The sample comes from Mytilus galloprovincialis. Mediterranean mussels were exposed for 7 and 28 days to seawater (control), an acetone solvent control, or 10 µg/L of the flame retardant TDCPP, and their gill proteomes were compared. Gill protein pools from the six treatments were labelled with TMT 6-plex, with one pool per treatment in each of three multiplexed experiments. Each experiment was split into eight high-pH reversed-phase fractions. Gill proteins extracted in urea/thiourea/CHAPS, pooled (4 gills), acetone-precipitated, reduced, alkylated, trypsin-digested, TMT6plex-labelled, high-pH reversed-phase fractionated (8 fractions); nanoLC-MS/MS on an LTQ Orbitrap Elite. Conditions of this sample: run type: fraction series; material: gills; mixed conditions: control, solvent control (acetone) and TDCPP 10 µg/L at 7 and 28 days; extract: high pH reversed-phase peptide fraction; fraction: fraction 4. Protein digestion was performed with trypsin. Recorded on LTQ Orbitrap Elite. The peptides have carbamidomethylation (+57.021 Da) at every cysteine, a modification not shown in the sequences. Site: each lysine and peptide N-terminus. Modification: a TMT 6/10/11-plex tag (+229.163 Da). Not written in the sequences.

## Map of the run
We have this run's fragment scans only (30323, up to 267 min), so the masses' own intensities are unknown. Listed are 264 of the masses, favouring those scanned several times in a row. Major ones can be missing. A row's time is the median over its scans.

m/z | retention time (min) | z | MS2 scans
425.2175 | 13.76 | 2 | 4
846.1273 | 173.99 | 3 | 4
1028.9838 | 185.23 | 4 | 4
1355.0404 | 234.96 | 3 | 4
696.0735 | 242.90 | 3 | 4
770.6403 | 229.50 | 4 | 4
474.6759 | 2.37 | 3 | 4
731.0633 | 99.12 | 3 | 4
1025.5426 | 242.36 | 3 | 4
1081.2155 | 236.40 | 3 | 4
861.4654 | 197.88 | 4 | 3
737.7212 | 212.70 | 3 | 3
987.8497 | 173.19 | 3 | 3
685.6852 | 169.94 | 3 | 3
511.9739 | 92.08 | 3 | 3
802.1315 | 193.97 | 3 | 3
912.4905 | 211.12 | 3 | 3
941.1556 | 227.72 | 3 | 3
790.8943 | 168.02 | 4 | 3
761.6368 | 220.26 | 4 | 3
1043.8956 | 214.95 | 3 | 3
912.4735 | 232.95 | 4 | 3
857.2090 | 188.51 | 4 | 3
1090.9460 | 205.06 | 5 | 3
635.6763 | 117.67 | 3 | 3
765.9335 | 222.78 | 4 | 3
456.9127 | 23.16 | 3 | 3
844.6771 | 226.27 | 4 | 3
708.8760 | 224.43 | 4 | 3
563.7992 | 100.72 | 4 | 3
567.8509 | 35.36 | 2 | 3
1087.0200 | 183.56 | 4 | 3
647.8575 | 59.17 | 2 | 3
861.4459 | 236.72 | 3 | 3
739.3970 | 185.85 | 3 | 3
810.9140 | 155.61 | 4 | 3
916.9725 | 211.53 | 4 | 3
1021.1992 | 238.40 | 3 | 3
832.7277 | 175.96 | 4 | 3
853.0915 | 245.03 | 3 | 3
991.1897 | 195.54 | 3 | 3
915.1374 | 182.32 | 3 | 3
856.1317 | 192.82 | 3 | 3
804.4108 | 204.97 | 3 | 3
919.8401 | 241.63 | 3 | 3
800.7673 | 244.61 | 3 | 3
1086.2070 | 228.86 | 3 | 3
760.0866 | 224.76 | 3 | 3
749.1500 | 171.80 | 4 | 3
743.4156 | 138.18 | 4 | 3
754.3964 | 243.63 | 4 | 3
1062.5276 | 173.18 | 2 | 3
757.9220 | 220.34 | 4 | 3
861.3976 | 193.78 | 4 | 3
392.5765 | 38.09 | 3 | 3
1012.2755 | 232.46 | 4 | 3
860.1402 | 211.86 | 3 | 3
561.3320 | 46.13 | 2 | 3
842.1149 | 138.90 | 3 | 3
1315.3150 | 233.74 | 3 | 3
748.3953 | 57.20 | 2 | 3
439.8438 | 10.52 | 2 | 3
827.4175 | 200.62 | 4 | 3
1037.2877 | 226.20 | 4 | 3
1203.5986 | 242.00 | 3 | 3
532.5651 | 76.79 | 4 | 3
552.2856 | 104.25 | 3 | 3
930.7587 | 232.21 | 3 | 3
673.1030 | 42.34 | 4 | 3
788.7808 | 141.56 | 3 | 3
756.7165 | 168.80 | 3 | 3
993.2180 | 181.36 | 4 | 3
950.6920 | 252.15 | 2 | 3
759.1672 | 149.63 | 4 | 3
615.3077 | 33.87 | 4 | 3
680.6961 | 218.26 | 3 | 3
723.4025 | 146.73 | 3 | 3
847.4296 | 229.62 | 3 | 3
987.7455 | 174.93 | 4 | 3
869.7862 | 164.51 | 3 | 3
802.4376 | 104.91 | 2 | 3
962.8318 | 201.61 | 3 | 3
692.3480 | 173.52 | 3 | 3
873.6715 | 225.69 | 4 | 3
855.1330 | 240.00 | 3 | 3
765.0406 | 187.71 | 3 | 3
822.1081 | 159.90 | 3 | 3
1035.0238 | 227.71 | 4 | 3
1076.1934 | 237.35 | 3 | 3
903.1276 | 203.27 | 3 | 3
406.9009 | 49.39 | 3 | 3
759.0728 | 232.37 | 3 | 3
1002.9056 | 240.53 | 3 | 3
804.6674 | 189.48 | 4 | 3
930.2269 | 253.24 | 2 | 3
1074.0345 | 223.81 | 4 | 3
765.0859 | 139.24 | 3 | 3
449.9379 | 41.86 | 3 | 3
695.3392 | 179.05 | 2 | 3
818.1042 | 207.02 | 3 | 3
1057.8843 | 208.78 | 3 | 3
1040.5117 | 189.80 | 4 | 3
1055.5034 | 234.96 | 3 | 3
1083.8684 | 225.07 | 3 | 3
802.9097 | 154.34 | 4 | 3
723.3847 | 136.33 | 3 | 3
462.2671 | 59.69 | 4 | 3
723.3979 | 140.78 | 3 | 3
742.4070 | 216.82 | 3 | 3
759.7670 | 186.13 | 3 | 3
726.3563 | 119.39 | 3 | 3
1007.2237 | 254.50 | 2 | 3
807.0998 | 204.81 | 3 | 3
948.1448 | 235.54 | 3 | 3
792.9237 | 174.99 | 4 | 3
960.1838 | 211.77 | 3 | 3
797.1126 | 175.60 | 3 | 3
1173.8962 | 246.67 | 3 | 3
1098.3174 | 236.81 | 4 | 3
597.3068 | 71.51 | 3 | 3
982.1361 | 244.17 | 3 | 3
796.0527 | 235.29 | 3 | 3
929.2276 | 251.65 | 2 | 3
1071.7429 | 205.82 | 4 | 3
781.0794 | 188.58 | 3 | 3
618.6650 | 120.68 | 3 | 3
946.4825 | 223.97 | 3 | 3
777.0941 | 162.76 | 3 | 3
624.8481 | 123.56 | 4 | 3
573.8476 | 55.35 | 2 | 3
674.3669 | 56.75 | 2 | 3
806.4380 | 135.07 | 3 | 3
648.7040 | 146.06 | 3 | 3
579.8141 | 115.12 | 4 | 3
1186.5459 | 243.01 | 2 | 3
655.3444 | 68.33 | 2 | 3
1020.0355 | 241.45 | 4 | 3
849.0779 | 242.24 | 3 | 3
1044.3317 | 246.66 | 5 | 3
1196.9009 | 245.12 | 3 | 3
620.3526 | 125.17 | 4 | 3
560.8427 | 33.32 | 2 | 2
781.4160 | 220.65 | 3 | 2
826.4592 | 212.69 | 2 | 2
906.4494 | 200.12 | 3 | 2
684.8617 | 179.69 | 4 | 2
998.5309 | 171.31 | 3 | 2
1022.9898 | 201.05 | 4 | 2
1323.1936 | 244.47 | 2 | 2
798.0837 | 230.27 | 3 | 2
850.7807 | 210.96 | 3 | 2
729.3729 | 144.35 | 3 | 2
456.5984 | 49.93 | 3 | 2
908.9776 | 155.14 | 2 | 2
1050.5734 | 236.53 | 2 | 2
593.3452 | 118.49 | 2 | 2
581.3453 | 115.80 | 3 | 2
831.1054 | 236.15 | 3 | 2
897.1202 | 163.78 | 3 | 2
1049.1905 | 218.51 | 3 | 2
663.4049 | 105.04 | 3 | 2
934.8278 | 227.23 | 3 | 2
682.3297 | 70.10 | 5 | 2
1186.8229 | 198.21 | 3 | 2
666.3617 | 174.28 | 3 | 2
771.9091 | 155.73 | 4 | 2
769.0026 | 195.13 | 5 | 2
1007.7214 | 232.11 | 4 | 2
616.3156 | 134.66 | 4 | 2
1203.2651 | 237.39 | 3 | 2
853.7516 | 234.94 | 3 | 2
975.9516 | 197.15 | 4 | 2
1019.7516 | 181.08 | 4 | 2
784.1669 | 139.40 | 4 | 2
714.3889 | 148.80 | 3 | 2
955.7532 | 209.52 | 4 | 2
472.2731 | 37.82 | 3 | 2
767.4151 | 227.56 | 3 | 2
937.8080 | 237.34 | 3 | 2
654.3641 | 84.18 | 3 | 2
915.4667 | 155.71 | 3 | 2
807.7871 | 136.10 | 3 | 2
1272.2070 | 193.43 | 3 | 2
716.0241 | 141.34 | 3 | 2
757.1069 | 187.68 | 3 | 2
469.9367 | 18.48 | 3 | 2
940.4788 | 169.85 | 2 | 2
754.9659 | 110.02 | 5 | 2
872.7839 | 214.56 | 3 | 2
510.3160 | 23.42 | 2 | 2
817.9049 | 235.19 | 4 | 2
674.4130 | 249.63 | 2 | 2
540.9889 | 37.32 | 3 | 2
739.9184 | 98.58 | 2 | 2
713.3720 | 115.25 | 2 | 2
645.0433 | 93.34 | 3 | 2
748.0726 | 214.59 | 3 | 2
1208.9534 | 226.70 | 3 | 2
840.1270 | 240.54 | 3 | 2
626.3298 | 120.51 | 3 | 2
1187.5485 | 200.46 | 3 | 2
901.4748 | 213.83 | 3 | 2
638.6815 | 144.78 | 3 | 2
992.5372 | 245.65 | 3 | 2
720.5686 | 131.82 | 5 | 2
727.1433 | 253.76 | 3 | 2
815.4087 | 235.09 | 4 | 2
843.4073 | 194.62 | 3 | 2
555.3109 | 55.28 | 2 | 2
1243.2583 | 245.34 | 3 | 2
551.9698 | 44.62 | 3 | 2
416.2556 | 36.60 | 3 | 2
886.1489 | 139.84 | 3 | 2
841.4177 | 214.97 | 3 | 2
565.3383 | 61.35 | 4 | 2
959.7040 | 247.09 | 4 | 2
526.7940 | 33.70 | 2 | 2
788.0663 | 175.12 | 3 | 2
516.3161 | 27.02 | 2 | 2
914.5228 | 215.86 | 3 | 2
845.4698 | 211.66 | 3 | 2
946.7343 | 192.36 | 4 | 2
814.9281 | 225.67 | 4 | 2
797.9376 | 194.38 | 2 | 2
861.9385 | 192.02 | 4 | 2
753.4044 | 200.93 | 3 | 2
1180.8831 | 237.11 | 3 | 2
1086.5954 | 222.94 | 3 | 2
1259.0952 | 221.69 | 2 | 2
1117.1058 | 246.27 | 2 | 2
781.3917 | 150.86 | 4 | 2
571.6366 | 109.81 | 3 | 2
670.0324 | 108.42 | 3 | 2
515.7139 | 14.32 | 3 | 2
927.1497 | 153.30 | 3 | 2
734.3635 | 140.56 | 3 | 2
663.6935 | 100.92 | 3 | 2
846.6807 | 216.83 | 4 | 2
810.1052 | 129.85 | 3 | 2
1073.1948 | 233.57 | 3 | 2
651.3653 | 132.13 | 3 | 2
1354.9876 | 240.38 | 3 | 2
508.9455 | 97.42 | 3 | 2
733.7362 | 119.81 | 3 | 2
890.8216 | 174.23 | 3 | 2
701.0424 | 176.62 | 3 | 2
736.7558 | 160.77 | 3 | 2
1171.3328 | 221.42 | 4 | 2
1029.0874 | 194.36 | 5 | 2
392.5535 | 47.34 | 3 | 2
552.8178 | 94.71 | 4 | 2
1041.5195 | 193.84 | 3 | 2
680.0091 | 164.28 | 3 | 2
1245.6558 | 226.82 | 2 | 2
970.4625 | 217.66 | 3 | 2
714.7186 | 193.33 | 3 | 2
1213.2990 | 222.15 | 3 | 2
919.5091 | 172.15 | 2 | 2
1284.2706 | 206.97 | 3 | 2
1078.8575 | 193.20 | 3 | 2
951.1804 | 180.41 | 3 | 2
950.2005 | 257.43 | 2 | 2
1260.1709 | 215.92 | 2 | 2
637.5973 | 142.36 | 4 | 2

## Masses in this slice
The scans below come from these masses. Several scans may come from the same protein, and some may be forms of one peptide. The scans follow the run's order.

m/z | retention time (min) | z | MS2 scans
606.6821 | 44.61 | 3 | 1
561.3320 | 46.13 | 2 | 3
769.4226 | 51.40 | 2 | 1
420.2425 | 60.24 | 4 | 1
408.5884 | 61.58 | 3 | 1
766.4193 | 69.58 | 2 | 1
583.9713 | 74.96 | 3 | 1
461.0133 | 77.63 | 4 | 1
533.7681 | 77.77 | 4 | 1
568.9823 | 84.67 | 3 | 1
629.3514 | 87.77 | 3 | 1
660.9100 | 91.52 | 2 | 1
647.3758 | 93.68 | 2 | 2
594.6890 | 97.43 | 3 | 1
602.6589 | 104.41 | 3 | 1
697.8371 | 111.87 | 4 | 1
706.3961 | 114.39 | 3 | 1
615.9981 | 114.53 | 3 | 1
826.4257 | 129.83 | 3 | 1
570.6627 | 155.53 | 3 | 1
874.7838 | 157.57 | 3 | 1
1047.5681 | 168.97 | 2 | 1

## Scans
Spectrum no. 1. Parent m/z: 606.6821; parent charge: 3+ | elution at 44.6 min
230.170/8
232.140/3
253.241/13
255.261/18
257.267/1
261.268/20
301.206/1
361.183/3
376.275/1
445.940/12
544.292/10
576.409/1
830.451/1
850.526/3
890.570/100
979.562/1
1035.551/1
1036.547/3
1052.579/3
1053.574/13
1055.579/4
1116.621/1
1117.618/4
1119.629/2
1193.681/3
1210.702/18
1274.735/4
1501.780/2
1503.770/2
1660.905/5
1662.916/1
Best candidate: AGADPNSQDKK (highly likely)
From: NF-kappa-B inhibitor zeta (MGAL_10B036012, A0A8B6CK78)
Ions assigned: y1 +K at 376.275; y7 at 1274.735; b1 +A at 301.206; b4 +GAD at 544.292; intact tag at 230.170

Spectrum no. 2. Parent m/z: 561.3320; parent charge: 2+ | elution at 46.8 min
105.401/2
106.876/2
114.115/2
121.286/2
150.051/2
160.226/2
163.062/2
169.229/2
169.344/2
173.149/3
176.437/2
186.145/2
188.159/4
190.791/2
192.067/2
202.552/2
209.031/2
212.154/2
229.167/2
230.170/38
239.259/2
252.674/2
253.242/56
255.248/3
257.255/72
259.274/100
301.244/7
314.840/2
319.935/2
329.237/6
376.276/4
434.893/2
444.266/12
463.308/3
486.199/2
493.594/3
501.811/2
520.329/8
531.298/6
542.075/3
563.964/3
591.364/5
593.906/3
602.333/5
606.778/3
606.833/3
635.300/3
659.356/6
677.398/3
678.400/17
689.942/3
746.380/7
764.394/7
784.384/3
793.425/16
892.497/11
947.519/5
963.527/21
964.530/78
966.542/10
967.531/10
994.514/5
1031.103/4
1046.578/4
Best candidate: VDSAGSK (almost certain)
From: Trafficking protein particle complex subunit 10 (MGAL_10B042497, A0A8B6EVC7)
Ions assigned: y1 +K at 376.276; y2 +S at 463.308; y3 +G at 520.329; y4 +A at 591.364; y5 +S at 678.400; y6 +D at 793.425; b1 +V at 329.237; b2 +D at 444.266; b3 +S at 531.298; b4 +A at 602.333; b5 +G at 659.356; b6 +S at 746.380; a1 at 301.244; intact tag at 230.170

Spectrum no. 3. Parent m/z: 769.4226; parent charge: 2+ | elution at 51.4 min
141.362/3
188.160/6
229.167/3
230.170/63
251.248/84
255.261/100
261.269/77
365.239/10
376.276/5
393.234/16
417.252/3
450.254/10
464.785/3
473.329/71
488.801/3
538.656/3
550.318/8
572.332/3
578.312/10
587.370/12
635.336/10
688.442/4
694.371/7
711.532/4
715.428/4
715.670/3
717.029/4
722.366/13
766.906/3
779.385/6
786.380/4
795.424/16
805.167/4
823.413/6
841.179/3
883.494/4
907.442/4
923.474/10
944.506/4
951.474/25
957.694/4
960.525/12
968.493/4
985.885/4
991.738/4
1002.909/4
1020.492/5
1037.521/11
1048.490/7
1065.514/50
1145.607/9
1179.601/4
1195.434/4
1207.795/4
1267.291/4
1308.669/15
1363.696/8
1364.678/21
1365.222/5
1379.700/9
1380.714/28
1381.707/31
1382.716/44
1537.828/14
Best candidate: YGQGSTQNPK (almost certain)
From: Uncharacterized protein (MGAL_10B045587, A0A8B6D2K8)
Ions assigned: y1 +K at 376.276; y2 +P at 473.329; y3 +N at 587.370; y4 +Q at 715.428; y7 +GST at 960.525; y9 +GQ at 1145.607; b1 +Y at 393.234; b2 +G at 450.254; b3 +Q at 578.312; b4 +G at 635.336; b5 +S at 722.366; b6 +T at 823.413; b7 +Q at 951.474; b8 +N at 1065.514; b8-NH3 at 1048.490; a1 at 365.239; a3 at 550.318; a5 at 694.371; a6 at 795.424; a7 at 923.474; a8 at 1037.521; p at 1537.828; intact tag at 230.170

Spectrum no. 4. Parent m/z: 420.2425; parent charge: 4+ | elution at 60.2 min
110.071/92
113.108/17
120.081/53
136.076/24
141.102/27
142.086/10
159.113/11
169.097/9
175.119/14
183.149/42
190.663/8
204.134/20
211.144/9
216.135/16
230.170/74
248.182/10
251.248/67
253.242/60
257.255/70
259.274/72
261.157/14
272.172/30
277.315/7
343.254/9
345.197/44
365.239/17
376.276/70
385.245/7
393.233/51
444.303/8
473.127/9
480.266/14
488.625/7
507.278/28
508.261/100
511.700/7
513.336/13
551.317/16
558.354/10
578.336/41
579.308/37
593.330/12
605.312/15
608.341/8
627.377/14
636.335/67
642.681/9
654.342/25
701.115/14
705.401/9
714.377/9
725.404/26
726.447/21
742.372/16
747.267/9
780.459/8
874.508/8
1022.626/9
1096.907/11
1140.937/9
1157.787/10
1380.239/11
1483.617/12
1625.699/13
Best candidate: DYPHPIVNHK (almost certain)
From: Cryptochrome-1 (MGAL_10B050041, A0A8B6BGI7)
Ions assigned: y1 +K at 376.276; y2 +H at 513.336; y3 +N at 627.377; y4 +V at 726.447; b1 +D at 345.197; b2 +Y at 508.261; b3 +P at 605.312; b4 +H at 742.372; a2 at 480.266; a4 at 714.377; immonium H at 110.071; immonium Y at 136.076; intact tag at 230.170

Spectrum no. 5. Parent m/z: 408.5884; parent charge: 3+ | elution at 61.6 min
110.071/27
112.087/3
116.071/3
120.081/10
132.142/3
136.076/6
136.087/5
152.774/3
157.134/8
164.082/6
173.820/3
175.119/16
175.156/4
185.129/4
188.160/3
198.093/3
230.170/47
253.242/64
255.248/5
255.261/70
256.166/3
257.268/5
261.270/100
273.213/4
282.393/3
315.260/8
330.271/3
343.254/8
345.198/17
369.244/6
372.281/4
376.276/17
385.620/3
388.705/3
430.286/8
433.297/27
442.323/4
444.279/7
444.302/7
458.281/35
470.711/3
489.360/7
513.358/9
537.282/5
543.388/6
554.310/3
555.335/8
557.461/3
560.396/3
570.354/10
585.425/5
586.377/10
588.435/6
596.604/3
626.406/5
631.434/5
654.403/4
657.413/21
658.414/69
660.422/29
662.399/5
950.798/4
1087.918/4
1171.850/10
Best candidate: DIPVHGK (more likely than not)
From: Transmembrane protein 173 (MGAL_10B030688, A0A8B6HQN2), if the peptide is right
Ions assigned: y1 +K at 376.276; y2 +G at 433.297; y3 +H at 570.354; y5 3+ +PV at 256.166; b1 +D at 345.198; b2 +I at 458.281; b3 +P at 555.335; b4 +V at 654.403; a2 at 430.286; a4 at 626.406; immonium H at 110.071; intact tag at 230.170

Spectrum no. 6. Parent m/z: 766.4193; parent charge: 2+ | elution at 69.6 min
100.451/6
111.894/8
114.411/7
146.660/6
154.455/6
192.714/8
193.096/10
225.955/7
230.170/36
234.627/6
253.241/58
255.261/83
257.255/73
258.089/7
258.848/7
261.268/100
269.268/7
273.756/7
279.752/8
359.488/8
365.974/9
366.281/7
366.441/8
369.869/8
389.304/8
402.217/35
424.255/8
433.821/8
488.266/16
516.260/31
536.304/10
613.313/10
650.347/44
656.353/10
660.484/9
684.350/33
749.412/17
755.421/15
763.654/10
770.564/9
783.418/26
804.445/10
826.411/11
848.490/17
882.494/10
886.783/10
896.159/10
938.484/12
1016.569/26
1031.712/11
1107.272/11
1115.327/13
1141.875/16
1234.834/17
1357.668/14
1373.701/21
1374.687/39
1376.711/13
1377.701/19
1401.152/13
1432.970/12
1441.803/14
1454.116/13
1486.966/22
Best candidate: GDNPAVVNCK (almost certain)
From: NF-kappa-B inhibitor zeta (MGAL_10B036012, A0A8B6CK78)
Ions assigned: y2 +CK at 536.304; y3 +N at 650.347; y4 +V at 749.412; y5 +V at 848.490; y7 +PA at 1016.569; b2 +GD at 402.217; b3 +N at 516.260; b4 +P at 613.313; b5 +A at 684.350; b6 +V at 783.418; a3 at 488.266; a5 at 656.353; a6 at 755.421; intact tag at 230.170

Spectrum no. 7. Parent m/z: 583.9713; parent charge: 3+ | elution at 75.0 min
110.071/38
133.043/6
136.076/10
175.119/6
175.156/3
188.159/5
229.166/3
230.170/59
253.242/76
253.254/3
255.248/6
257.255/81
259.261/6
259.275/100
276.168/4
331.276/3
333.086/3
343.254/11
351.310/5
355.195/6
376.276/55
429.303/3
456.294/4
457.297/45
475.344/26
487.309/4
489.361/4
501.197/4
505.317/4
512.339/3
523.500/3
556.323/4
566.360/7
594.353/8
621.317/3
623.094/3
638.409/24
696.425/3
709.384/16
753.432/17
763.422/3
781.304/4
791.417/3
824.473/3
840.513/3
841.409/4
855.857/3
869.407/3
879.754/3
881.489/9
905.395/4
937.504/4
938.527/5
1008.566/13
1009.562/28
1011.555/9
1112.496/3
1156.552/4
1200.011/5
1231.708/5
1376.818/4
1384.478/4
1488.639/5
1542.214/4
Best candidate: LNHDCGADYVK (almost certain)
From: Phosphoacetylglucosamine mutase (MGAL_10B002635, A0A8B6DE11)
Ions assigned: y1 +K at 376.276; y2 +V at 475.344; y3 +Y at 638.409; y4 +D at 753.432; y5 +A at 824.473; y6 +G at 881.489; y8 +DC at 1156.552; b1 +L at 343.254; b2 +N at 457.297; b3 +H at 594.353; b4 +D at 709.384; b4 2+ at 355.195; b5 +C at 869.407; b8 +GAD at 1112.496; a2 at 429.303; a3 at 566.360; DCG internal at 333.086; immonium H at 110.071; immonium C(cam) at 133.043; immonium Y at 136.076; intact tag at 230.170

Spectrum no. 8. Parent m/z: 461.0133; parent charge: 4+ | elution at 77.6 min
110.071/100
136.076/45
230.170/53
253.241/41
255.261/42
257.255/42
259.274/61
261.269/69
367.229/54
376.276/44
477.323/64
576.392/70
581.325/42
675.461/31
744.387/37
Best candidate: HVDYVADHVVTK (almost certain)
From: DNA topoisomerase 2 (MGAL_10B066694, A0A8B6FY98)
Ions assigned: y1 +K at 376.276; y2 +T at 477.323; y3 +V at 576.392; y4 +V at 675.461; b1 +H at 367.229; b3 +VD at 581.325; b4 +Y at 744.387; immonium H at 110.071; immonium Y at 136.076; intact tag at 230.170

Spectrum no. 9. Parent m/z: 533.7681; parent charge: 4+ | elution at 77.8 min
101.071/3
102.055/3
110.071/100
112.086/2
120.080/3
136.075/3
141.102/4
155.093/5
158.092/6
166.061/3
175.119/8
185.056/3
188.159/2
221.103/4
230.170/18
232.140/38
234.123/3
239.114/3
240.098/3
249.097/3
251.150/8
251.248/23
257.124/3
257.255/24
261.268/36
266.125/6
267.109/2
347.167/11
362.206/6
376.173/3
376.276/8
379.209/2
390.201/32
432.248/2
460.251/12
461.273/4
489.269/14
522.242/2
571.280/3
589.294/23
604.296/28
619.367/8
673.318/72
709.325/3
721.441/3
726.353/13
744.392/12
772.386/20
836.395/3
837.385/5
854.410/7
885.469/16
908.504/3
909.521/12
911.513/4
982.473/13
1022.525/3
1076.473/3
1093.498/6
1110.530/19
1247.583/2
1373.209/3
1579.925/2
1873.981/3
Best candidate: CVDS[Dehydrated]VLHQQQHEIDGR (highly likely)
From: RNA-binding protein Musashi (MGAL_10B071074, A0A8B6E2E1)
Ions assigned: y1 +R at 175.119; y2 +G at 232.140; y3 +D at 347.167; y4 +I at 460.251; y5 +E at 589.294; y6 +H at 726.353; y7 +Q at 854.410; y8 +Q at 982.473; y9 +Q at 1110.530; y10 +H at 1247.583; b1 +C at 390.201; b2 +V at 489.269; b3 +D at 604.296; b4 +S[Dehydrated] at 673.318; b5 +V at 772.386; b6 +L at 885.469; b7 +H at 1022.525; y1-NH3 at 158.092; y5-H2O at 571.280; y6-NH3 at 709.325; y7-H2O at 836.395; y7-NH3 at 837.385; y9-NH3 at 1093.498; a1 at 362.206; a2 at 461.273; a5 at 744.392; DS[Dehydrated] internal at 185.056; HE-CO internal at 239.114; HE-H2O internal at 249.097; LH internal at 251.150; QQ internal at 257.124; HQ internal at 266.125; HE internal at 267.109; LHQ internal at 379.209; HQQQ internal at 522.242; immonium Q at 101.071; immonium E at 102.055; immonium H at 110.071; immonium R-NH3 at 112.086; intact tag at 230.170

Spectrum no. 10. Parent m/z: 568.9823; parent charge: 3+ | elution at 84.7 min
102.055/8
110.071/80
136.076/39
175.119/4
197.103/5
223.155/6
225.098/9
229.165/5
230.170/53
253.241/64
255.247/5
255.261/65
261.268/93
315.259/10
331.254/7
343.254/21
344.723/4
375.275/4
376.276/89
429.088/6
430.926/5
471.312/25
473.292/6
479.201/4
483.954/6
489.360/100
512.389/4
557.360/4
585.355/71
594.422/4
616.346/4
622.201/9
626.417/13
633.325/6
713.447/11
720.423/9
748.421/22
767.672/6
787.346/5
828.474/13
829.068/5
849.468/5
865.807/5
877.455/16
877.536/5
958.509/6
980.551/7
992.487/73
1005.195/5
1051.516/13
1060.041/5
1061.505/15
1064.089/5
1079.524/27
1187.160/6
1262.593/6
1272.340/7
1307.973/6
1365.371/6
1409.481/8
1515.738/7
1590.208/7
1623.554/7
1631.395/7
Best candidate: LQNYEDSHIK (almost certain)
From: arginine--tRNA ligase (MGAL_10B089618, A0A8B6FFP7)
Ions assigned: y1 +K at 376.276; y2 +I at 489.360; y3 +H at 626.417; y4 +S at 713.447; y5 +D at 828.474; b1 +L at 343.254; b2 +Q at 471.312; b3 +N at 585.355; b4 +Y at 748.421; b5 +E at 877.455; b6 +D at 992.487; b7 +S at 1079.524; b7-H2O at 1061.505; a1 at 315.259; a3 at 557.360; a4 at 720.423; a5 at 849.468; SH-CO internal at 197.103; SH internal at 225.098; immonium E at 102.055; immonium H at 110.071; immonium Y at 136.076; intact tag at 230.170

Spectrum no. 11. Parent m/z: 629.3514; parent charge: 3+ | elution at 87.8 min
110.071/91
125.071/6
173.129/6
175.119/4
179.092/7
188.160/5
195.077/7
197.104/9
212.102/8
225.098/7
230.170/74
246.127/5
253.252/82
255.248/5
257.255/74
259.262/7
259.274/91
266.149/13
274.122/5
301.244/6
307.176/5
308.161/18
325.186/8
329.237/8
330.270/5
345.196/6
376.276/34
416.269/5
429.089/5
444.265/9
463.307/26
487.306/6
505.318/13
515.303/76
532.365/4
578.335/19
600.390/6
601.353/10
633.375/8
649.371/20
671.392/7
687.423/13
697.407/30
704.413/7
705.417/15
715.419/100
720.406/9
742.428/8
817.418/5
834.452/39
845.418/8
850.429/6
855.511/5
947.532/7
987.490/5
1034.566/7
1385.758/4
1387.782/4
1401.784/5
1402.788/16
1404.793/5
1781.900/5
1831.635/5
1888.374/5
Best candidate: DVALSHSINAADSK (almost certain)
From: Very long-chain fatty acid transport protein (MGAL_10B004776, A0A8B6EA75)
Ions assigned: y1 +K at 376.276; y2 +S at 463.307; y3 +D at 578.335; y4 +A at 649.371; y4 2+ at 325.186; y5 +A at 720.406; y6 +N at 834.452; y7 +I at 947.532; y8 +S at 1034.566; b1 +D at 345.196; b2 +V at 444.265; b3 +A at 515.303; b5 +LS at 715.419; y6-NH3 at 817.418; b5-H2O at 697.407; a2 at 416.269; a3 at 487.306; a5 at 687.423; SH-CO internal at 197.104; SH internal at 225.098; immonium H at 110.071; intact tag at 230.170

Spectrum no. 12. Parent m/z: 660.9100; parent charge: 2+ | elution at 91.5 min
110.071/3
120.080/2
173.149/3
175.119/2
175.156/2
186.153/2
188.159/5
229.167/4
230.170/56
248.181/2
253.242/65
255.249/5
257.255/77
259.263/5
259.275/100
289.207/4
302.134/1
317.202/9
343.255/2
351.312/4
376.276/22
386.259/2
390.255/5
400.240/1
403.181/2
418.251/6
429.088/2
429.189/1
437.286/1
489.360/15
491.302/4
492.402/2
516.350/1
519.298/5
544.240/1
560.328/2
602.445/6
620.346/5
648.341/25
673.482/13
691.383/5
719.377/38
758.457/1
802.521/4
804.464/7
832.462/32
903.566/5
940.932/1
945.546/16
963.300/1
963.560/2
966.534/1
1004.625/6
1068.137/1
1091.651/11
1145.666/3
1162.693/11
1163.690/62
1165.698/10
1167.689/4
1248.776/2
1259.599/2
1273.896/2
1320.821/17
Best candidate: STTEALIK (almost certain)
From: Heat shock 70 kDa protein (MGAL_10B050492, A0A8B6ET28)
Ions assigned: y1 +K at 376.276; y2 +I at 489.360; y3 +L at 602.445; y4 +A at 673.482; y5 +E at 802.521; y6 +T at 903.566; y7 +T at 1004.625; b1 +S at 317.202; b2 +T at 418.251; b3 +T at 519.298; b4 +E at 648.341; b5 +A at 719.377; b6 +L at 832.462; b7 +I at 945.546; b2-H2O at 400.240; a1 at 289.207; a2 at 390.255; a3 at 491.302; a4 at 620.346; a5 at 691.383; a6 at 804.464; p at 1320.821; TEA internal at 302.134; TTEA internal at 403.181; intact tag at 230.170

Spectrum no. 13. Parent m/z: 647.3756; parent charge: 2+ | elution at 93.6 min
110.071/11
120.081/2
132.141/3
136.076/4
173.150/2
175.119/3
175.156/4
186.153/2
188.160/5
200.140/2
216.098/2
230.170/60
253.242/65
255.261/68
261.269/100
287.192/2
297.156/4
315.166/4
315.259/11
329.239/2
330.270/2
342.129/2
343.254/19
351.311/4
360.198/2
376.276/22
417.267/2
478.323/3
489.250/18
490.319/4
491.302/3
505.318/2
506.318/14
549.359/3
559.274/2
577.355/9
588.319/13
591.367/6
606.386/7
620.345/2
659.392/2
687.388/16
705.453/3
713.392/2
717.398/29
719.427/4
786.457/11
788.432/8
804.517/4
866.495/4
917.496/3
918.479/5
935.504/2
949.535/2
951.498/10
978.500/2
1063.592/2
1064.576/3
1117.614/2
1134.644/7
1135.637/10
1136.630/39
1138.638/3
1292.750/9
Best candidate: LYAPEDK (highly likely)
From: Thioredoxin-like protein 1 (MGAL_10B070038, A0A8B6BNP8)
Ions assigned: y1 +K at 376.276; y2 +D at 491.302; y3 +E at 620.345; y4 +P at 717.398; y5 +A at 788.432; y6 +Y at 951.498; b1 +L at 343.254; b2 +Y at 506.318; b3 +A at 577.355; b6 +PED at 918.479; a1 at 315.259; a2 at 478.323; a3 at 549.359; PED internal at 342.129; immonium Y at 136.076; intact tag at 230.170

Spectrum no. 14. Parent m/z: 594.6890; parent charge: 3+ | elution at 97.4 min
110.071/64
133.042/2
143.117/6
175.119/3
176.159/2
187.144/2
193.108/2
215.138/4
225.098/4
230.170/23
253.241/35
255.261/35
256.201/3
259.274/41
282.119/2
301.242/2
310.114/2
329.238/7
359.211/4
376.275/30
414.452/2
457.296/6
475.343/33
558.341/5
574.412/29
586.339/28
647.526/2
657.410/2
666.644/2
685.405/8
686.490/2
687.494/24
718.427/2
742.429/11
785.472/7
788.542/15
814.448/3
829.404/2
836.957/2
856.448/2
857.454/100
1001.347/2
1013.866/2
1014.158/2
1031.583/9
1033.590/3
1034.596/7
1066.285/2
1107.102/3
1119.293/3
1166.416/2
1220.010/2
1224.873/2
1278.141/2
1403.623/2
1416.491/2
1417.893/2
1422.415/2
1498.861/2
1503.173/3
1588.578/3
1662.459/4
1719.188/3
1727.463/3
Best candidate: VQEVGDHTLVVK (almost certain)
From: Filamin (MGAL_10B076693, A0A8B6H907)
Ions assigned: y1 +K at 376.275; y2 +V at 475.343; y3 +V at 574.412; y4 +L at 687.494; y5 +T at 788.542; b1 +V at 329.238; b2 +Q at 457.296; b3 +E at 586.339; b4 +V at 685.405; b5 +G at 742.429; b6 +D at 857.454; a1 at 301.242; a3 at 558.341; a4 at 657.410; TL-CO internal at 187.144; TL internal at 215.138; GDH internal at 310.114; immonium H at 110.071; intact tag at 230.170

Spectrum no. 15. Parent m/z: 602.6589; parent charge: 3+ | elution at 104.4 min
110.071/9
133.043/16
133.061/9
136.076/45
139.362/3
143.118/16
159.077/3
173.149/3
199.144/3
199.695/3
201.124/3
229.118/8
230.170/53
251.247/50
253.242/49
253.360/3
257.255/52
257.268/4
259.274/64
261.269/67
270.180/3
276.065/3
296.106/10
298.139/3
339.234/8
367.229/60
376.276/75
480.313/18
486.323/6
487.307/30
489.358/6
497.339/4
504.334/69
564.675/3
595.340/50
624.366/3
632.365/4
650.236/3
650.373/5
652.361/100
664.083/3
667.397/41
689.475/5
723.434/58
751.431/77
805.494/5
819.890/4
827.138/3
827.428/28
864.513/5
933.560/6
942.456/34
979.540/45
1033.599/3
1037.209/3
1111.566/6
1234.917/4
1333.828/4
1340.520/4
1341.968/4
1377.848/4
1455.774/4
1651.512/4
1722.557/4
Best candidate: HIDGVLDCYQK (almost certain)
From: Adenylate kinase (MGAL_10B092028, A0A8B6H7L7)
Ions assigned: y1 +K at 376.276; y2 +Q at 504.334; y3 +Y at 667.397; y4 +C at 827.428; y5 +D at 942.456; b1 +H at 367.229; b2 +I at 480.313; b3 +D at 595.340; b4 +G at 652.361; b5 +V at 751.431; b6 +L at 864.513; b7 +D at 979.540; y2-H2O at 486.323; y2-NH3 at 487.307; y3-NH3 at 650.373; a1 at 339.234; a4 at 624.366; a5 at 723.434; ID-CO internal at 201.124; ID internal at 229.118; GVL internal at 270.180; DC internal at 276.065; immonium H at 110.071; immonium C(cam) at 133.043; immonium Y at 136.076; intact tag at 230.170

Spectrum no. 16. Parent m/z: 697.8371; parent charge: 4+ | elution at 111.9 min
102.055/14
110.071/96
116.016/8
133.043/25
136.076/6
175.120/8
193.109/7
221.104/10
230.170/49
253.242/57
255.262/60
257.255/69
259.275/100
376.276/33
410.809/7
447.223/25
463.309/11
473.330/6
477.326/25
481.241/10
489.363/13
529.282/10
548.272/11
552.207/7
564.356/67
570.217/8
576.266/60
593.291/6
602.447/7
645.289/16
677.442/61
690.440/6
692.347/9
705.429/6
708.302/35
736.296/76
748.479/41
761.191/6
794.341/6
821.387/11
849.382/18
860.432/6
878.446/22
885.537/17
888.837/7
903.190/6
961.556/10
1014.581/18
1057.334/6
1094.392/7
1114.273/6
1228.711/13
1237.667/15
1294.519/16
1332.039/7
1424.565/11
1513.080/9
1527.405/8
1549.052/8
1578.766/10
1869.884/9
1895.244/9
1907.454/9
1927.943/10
Best candidate: GCECLNESDEHTLEHALSTK (almost certain)
From: Thioredoxin-like protein 1 (MGAL_10B070038, A0A8B6BNP8)
Ions assigned: y1 +K at 376.276; y2 +T at 477.326; y3 +S at 564.356; y4 +L at 677.442; y5 +A at 748.479; y6 +H at 885.537; y7 +E at 1014.581; y9 +TL at 1228.711; b2 +GC at 447.223; b3 +E at 576.266; b4 +C at 736.296; b5 +L at 849.382; b9 at 1294.519; a3 at 548.272; a4 at 708.302; a5 at 821.387; EHTL internal at 481.241; immonium E at 102.055; immonium H at 110.071; immonium C(cam) at 133.043; intact tag at 230.170

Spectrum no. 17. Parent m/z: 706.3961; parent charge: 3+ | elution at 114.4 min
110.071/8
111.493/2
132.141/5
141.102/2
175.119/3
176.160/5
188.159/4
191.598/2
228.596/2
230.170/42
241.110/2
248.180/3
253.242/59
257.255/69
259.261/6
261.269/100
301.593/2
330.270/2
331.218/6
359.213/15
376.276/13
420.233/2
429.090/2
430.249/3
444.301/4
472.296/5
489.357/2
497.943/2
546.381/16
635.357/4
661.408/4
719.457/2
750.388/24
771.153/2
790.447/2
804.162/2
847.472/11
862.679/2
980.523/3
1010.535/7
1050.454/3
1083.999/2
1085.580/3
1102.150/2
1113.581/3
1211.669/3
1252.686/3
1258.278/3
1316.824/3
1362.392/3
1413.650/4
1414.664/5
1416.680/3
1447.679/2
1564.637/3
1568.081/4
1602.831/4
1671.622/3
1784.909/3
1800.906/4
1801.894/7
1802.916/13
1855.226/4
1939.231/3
Best candidate: EIYDKYGEDGLK (almost certain)
From: DnaJ homolog subfamily B member 5 (MGAL_10B077170, A0A8B6FT00)
Ions assigned: y1 +K at 376.276; y2 +L at 489.357; y3 +G at 546.381; y4 +D at 661.408; y5 +E at 790.447; y6 +G at 847.472; y7 +Y at 1010.535; b1 +E at 359.213; b2 +I at 472.296; b3 +Y at 635.357; b4 +D at 750.388; b6-H2O at 1252.686; a1 at 331.218; a2 at 444.301; intact tag at 230.170

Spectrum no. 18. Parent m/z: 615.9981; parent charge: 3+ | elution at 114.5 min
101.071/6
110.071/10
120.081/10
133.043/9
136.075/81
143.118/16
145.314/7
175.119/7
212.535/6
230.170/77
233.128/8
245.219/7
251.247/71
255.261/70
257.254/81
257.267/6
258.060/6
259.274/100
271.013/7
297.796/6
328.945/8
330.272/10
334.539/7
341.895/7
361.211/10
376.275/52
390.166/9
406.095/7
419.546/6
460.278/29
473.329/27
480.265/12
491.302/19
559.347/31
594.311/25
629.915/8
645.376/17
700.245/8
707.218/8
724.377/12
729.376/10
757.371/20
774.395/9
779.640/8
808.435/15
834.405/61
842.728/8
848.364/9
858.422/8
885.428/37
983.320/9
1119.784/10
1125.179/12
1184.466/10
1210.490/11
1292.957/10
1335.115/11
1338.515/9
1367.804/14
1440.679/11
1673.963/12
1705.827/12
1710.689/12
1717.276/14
Best candidate: SYNYQPYEVPK (almost certain)
From: Uncharacterized protein (MGAL_10B030467, A0A8B6CKW7)
Ions assigned: y1 +K at 376.275; y2 +P at 473.329; b2 +SY at 480.265; b3 +N at 594.311; b4 +Y at 757.371; b5 +Q at 885.428; a4 at 729.376; PYE internal at 390.166; immonium Q at 101.071; immonium Y at 136.075; intact tag at 230.170

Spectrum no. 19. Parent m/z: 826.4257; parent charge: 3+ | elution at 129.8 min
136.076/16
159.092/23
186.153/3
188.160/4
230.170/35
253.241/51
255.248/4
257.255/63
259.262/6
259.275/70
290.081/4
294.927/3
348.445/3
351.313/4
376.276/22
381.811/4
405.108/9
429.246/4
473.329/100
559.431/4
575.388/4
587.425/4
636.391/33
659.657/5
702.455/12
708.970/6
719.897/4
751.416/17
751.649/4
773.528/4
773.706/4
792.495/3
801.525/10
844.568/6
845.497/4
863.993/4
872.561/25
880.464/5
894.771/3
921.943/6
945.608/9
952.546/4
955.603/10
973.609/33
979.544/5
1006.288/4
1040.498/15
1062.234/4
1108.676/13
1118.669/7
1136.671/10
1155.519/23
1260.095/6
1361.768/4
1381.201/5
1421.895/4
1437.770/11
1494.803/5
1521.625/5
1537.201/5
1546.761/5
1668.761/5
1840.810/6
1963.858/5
Best candidate: KDVATYWDCEDYPK (almost certain)
From: Uncharacterized protein (MGAL_10B045587, A0A8B6D2K8)
Ions assigned: y1 +K at 376.276; y2 +P at 473.329; y3 +Y at 636.391; y4 +D at 751.416; y5 +E at 880.464; y6 +C at 1040.498; y7 +D at 1155.519; b1 +K at 587.425; b2 +D at 702.455; b3 +V at 801.525; b4 +A at 872.561; b5 +T at 973.609; b6 +Y at 1136.671; b8 +WD at 1437.770; b5-H2O at 955.603; b6-H2O at 1118.669; a1 at 559.431; a3 at 773.528; a4 at 844.568; a5 at 945.608; a6 at 1108.676; CE internal at 290.081; DCE internal at 405.108; immonium Y at 136.076; immonium W at 159.092; intact tag at 230.170

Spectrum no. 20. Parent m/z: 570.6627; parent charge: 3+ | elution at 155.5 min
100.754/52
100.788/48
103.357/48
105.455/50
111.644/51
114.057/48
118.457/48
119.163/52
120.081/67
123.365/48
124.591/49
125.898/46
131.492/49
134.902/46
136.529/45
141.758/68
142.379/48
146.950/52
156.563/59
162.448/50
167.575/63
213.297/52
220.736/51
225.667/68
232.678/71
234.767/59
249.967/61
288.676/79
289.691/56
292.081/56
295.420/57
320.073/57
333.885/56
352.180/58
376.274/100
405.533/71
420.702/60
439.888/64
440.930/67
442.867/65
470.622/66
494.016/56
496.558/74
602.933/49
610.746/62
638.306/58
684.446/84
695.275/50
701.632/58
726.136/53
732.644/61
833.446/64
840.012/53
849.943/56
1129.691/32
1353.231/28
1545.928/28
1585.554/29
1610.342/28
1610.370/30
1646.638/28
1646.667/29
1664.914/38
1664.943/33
Best candidate: unassigned

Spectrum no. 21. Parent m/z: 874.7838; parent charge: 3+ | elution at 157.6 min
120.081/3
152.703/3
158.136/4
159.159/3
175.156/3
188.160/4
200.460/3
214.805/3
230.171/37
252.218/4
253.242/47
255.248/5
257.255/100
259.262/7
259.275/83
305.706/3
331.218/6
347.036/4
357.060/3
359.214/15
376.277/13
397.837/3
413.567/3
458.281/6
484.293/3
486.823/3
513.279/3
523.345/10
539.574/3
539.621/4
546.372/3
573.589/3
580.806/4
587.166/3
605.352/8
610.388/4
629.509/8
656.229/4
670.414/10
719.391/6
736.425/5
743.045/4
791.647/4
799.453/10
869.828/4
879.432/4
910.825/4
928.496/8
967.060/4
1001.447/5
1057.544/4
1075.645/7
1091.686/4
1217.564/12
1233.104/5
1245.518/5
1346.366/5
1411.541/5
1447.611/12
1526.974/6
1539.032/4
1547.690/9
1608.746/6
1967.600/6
Best candidate: EVFNKVDDCEEEFFK (almost certain)
From: Uncharacterized protein (MGAL_10B063474, A0A8B6DMY0)
Ions assigned: y1 +K at 376.277; y2 +F at 523.345; y3 +F at 670.414; y4 +E at 799.453; y5 +E at 928.496; y6 +E at 1057.544; y7 +C at 1217.564; y9 +DD at 1447.611; b1 +E at 359.214; b2 +V at 458.281; b3 +F at 605.352; b4 +N at 719.391; a1 at 331.218; immonium F at 120.081; intact tag at 230.171

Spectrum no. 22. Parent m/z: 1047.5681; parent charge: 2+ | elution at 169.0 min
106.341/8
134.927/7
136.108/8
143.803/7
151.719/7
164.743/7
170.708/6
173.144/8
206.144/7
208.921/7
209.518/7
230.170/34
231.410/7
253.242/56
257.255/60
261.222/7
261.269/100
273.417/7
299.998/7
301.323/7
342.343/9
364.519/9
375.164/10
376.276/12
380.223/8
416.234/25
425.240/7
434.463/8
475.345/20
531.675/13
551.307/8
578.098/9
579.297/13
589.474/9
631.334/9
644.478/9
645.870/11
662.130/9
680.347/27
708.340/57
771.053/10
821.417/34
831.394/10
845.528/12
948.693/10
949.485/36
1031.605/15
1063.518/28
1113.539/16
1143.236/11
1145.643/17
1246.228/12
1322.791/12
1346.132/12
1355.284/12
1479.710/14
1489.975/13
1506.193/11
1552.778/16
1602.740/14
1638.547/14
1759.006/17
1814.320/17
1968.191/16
Best candidate: ADYEIQNWGAEIVK (more likely than not) / ADYELQNWGAELVK (less likely)
Mass alone cannot separate the I and L versions.
From: Arachidonate 5-lipoxygenase (MGAL_10B013732, A0A8B6G4S8)
Ions assigned, assuming the first: y1 +K at 376.276; y2 +V at 475.345; y6 at 845.528; y7 +W at 1031.605; y8 +N at 1145.643; b2 +AD at 416.234; b3 +Y at 579.297; b4 +E at 708.340; b5 +I at 821.417; b6 +Q at 949.485; b7 +N at 1063.518; b12-NH3 at 1602.740; a3 at 551.307; a4 at 680.347; intact tag at 230.170

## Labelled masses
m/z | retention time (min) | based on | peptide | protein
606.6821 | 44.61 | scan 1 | AGADPNSQDKK | NF-kappa-B inhibitor zeta (A0A8B6CK78)
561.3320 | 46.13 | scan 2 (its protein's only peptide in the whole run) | VDSAGSK | Trafficking protein particle complex subunit 10 (A0A8B6EVC7) (rests on one peptide)
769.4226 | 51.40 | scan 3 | YGQGSTQNPK | Uncharacterized protein (A0A8B6D2K8)
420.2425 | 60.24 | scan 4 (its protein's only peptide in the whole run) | DYPHPIVNHK | Cryptochrome-1 (A0A8B6BGI7) (rests on one peptide)
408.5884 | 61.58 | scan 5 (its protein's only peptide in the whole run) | DIPVHGK (uncertain) | Transmembrane protein 173 (A0A8B6HQN2), if the peptide is right (rests on one peptide)
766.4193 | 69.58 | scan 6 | GDNPAVVNCK | NF-kappa-B inhibitor zeta (A0A8B6CK78)
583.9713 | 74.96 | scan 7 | LNHDCGADYVK | Phosphoacetylglucosamine mutase (A0A8B6DE11)
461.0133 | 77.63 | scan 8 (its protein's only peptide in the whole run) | HVDYVADHVVTK | DNA topoisomerase 2 (A0A8B6FY98) (rests on one peptide)
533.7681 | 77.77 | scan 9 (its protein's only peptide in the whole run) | CVDS[Dehydrated]VLHQQQHEIDGR | RNA-binding protein Musashi (A0A8B6E2E1) (rests on one peptide)
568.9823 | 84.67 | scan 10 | LQNYEDSHIK | arginine--tRNA ligase (A0A8B6FFP7)
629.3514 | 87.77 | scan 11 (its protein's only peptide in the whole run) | DVALSHSINAADSK | Very long-chain fatty acid transport protein (A0A8B6EA75) (rests on one peptide)
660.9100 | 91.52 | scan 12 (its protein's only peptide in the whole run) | STTEALIK | Heat shock 70 kDa protein (A0A8B6ET28) (rests on one peptide)
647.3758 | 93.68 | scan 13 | LYAPEDK | Thioredoxin-like protein 1 (A0A8B6BNP8)
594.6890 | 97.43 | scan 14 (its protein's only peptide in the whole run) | VQEVGDHTLVVK | Filamin (A0A8B6H907) (rests on one peptide)
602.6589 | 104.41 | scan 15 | HIDGVLDCYQK | Adenylate kinase (A0A8B6H7L7)
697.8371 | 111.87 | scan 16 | GCECLNESDEHTLEHALSTK | Thioredoxin-like protein 1 (A0A8B6BNP8)
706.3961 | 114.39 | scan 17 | EIYDKYGEDGLK | DnaJ homolog subfamily B member 5 (A0A8B6FT00)
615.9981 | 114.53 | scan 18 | SYNYQPYEVPK | Uncharacterized protein (A0A8B6CKW7)
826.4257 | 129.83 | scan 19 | KDVATYWDCEDYPK | Uncharacterized protein (A0A8B6D2K8)
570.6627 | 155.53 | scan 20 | unknown | -
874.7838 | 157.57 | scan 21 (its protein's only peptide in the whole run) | EVFNKVDDCEEEFFK | Uncharacterized protein (A0A8B6DMY0) (rests on one peptide)
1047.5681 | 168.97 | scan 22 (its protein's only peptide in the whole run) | ADYEIQNWGAEIVK (I or L uncertain) | Arachidonate 5-lipoxygenase (A0A8B6G4S8) (rests on one peptide)

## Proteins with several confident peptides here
- Scans 1 and 6: 2 peptides of NF-kappa-B inhibitor zeta (MGAL_10B036012, A0A8B6CK78). These scans cover residues 115-124 and 801-811 of its 894 residues.
- Scans 3 and 19: 2 peptides of Uncharacterized protein (MGAL_10B045587, A0A8B6D2K8). These scans cover residues 160-169 and 211-224 of its 334 residues.
- Scans 13 and 16: 2 peptides of Thioredoxin-like protein 1 (MGAL_10B070038, A0A8B6BNP8). These scans cover residues 133-152 and 181-187 of its 287 residues.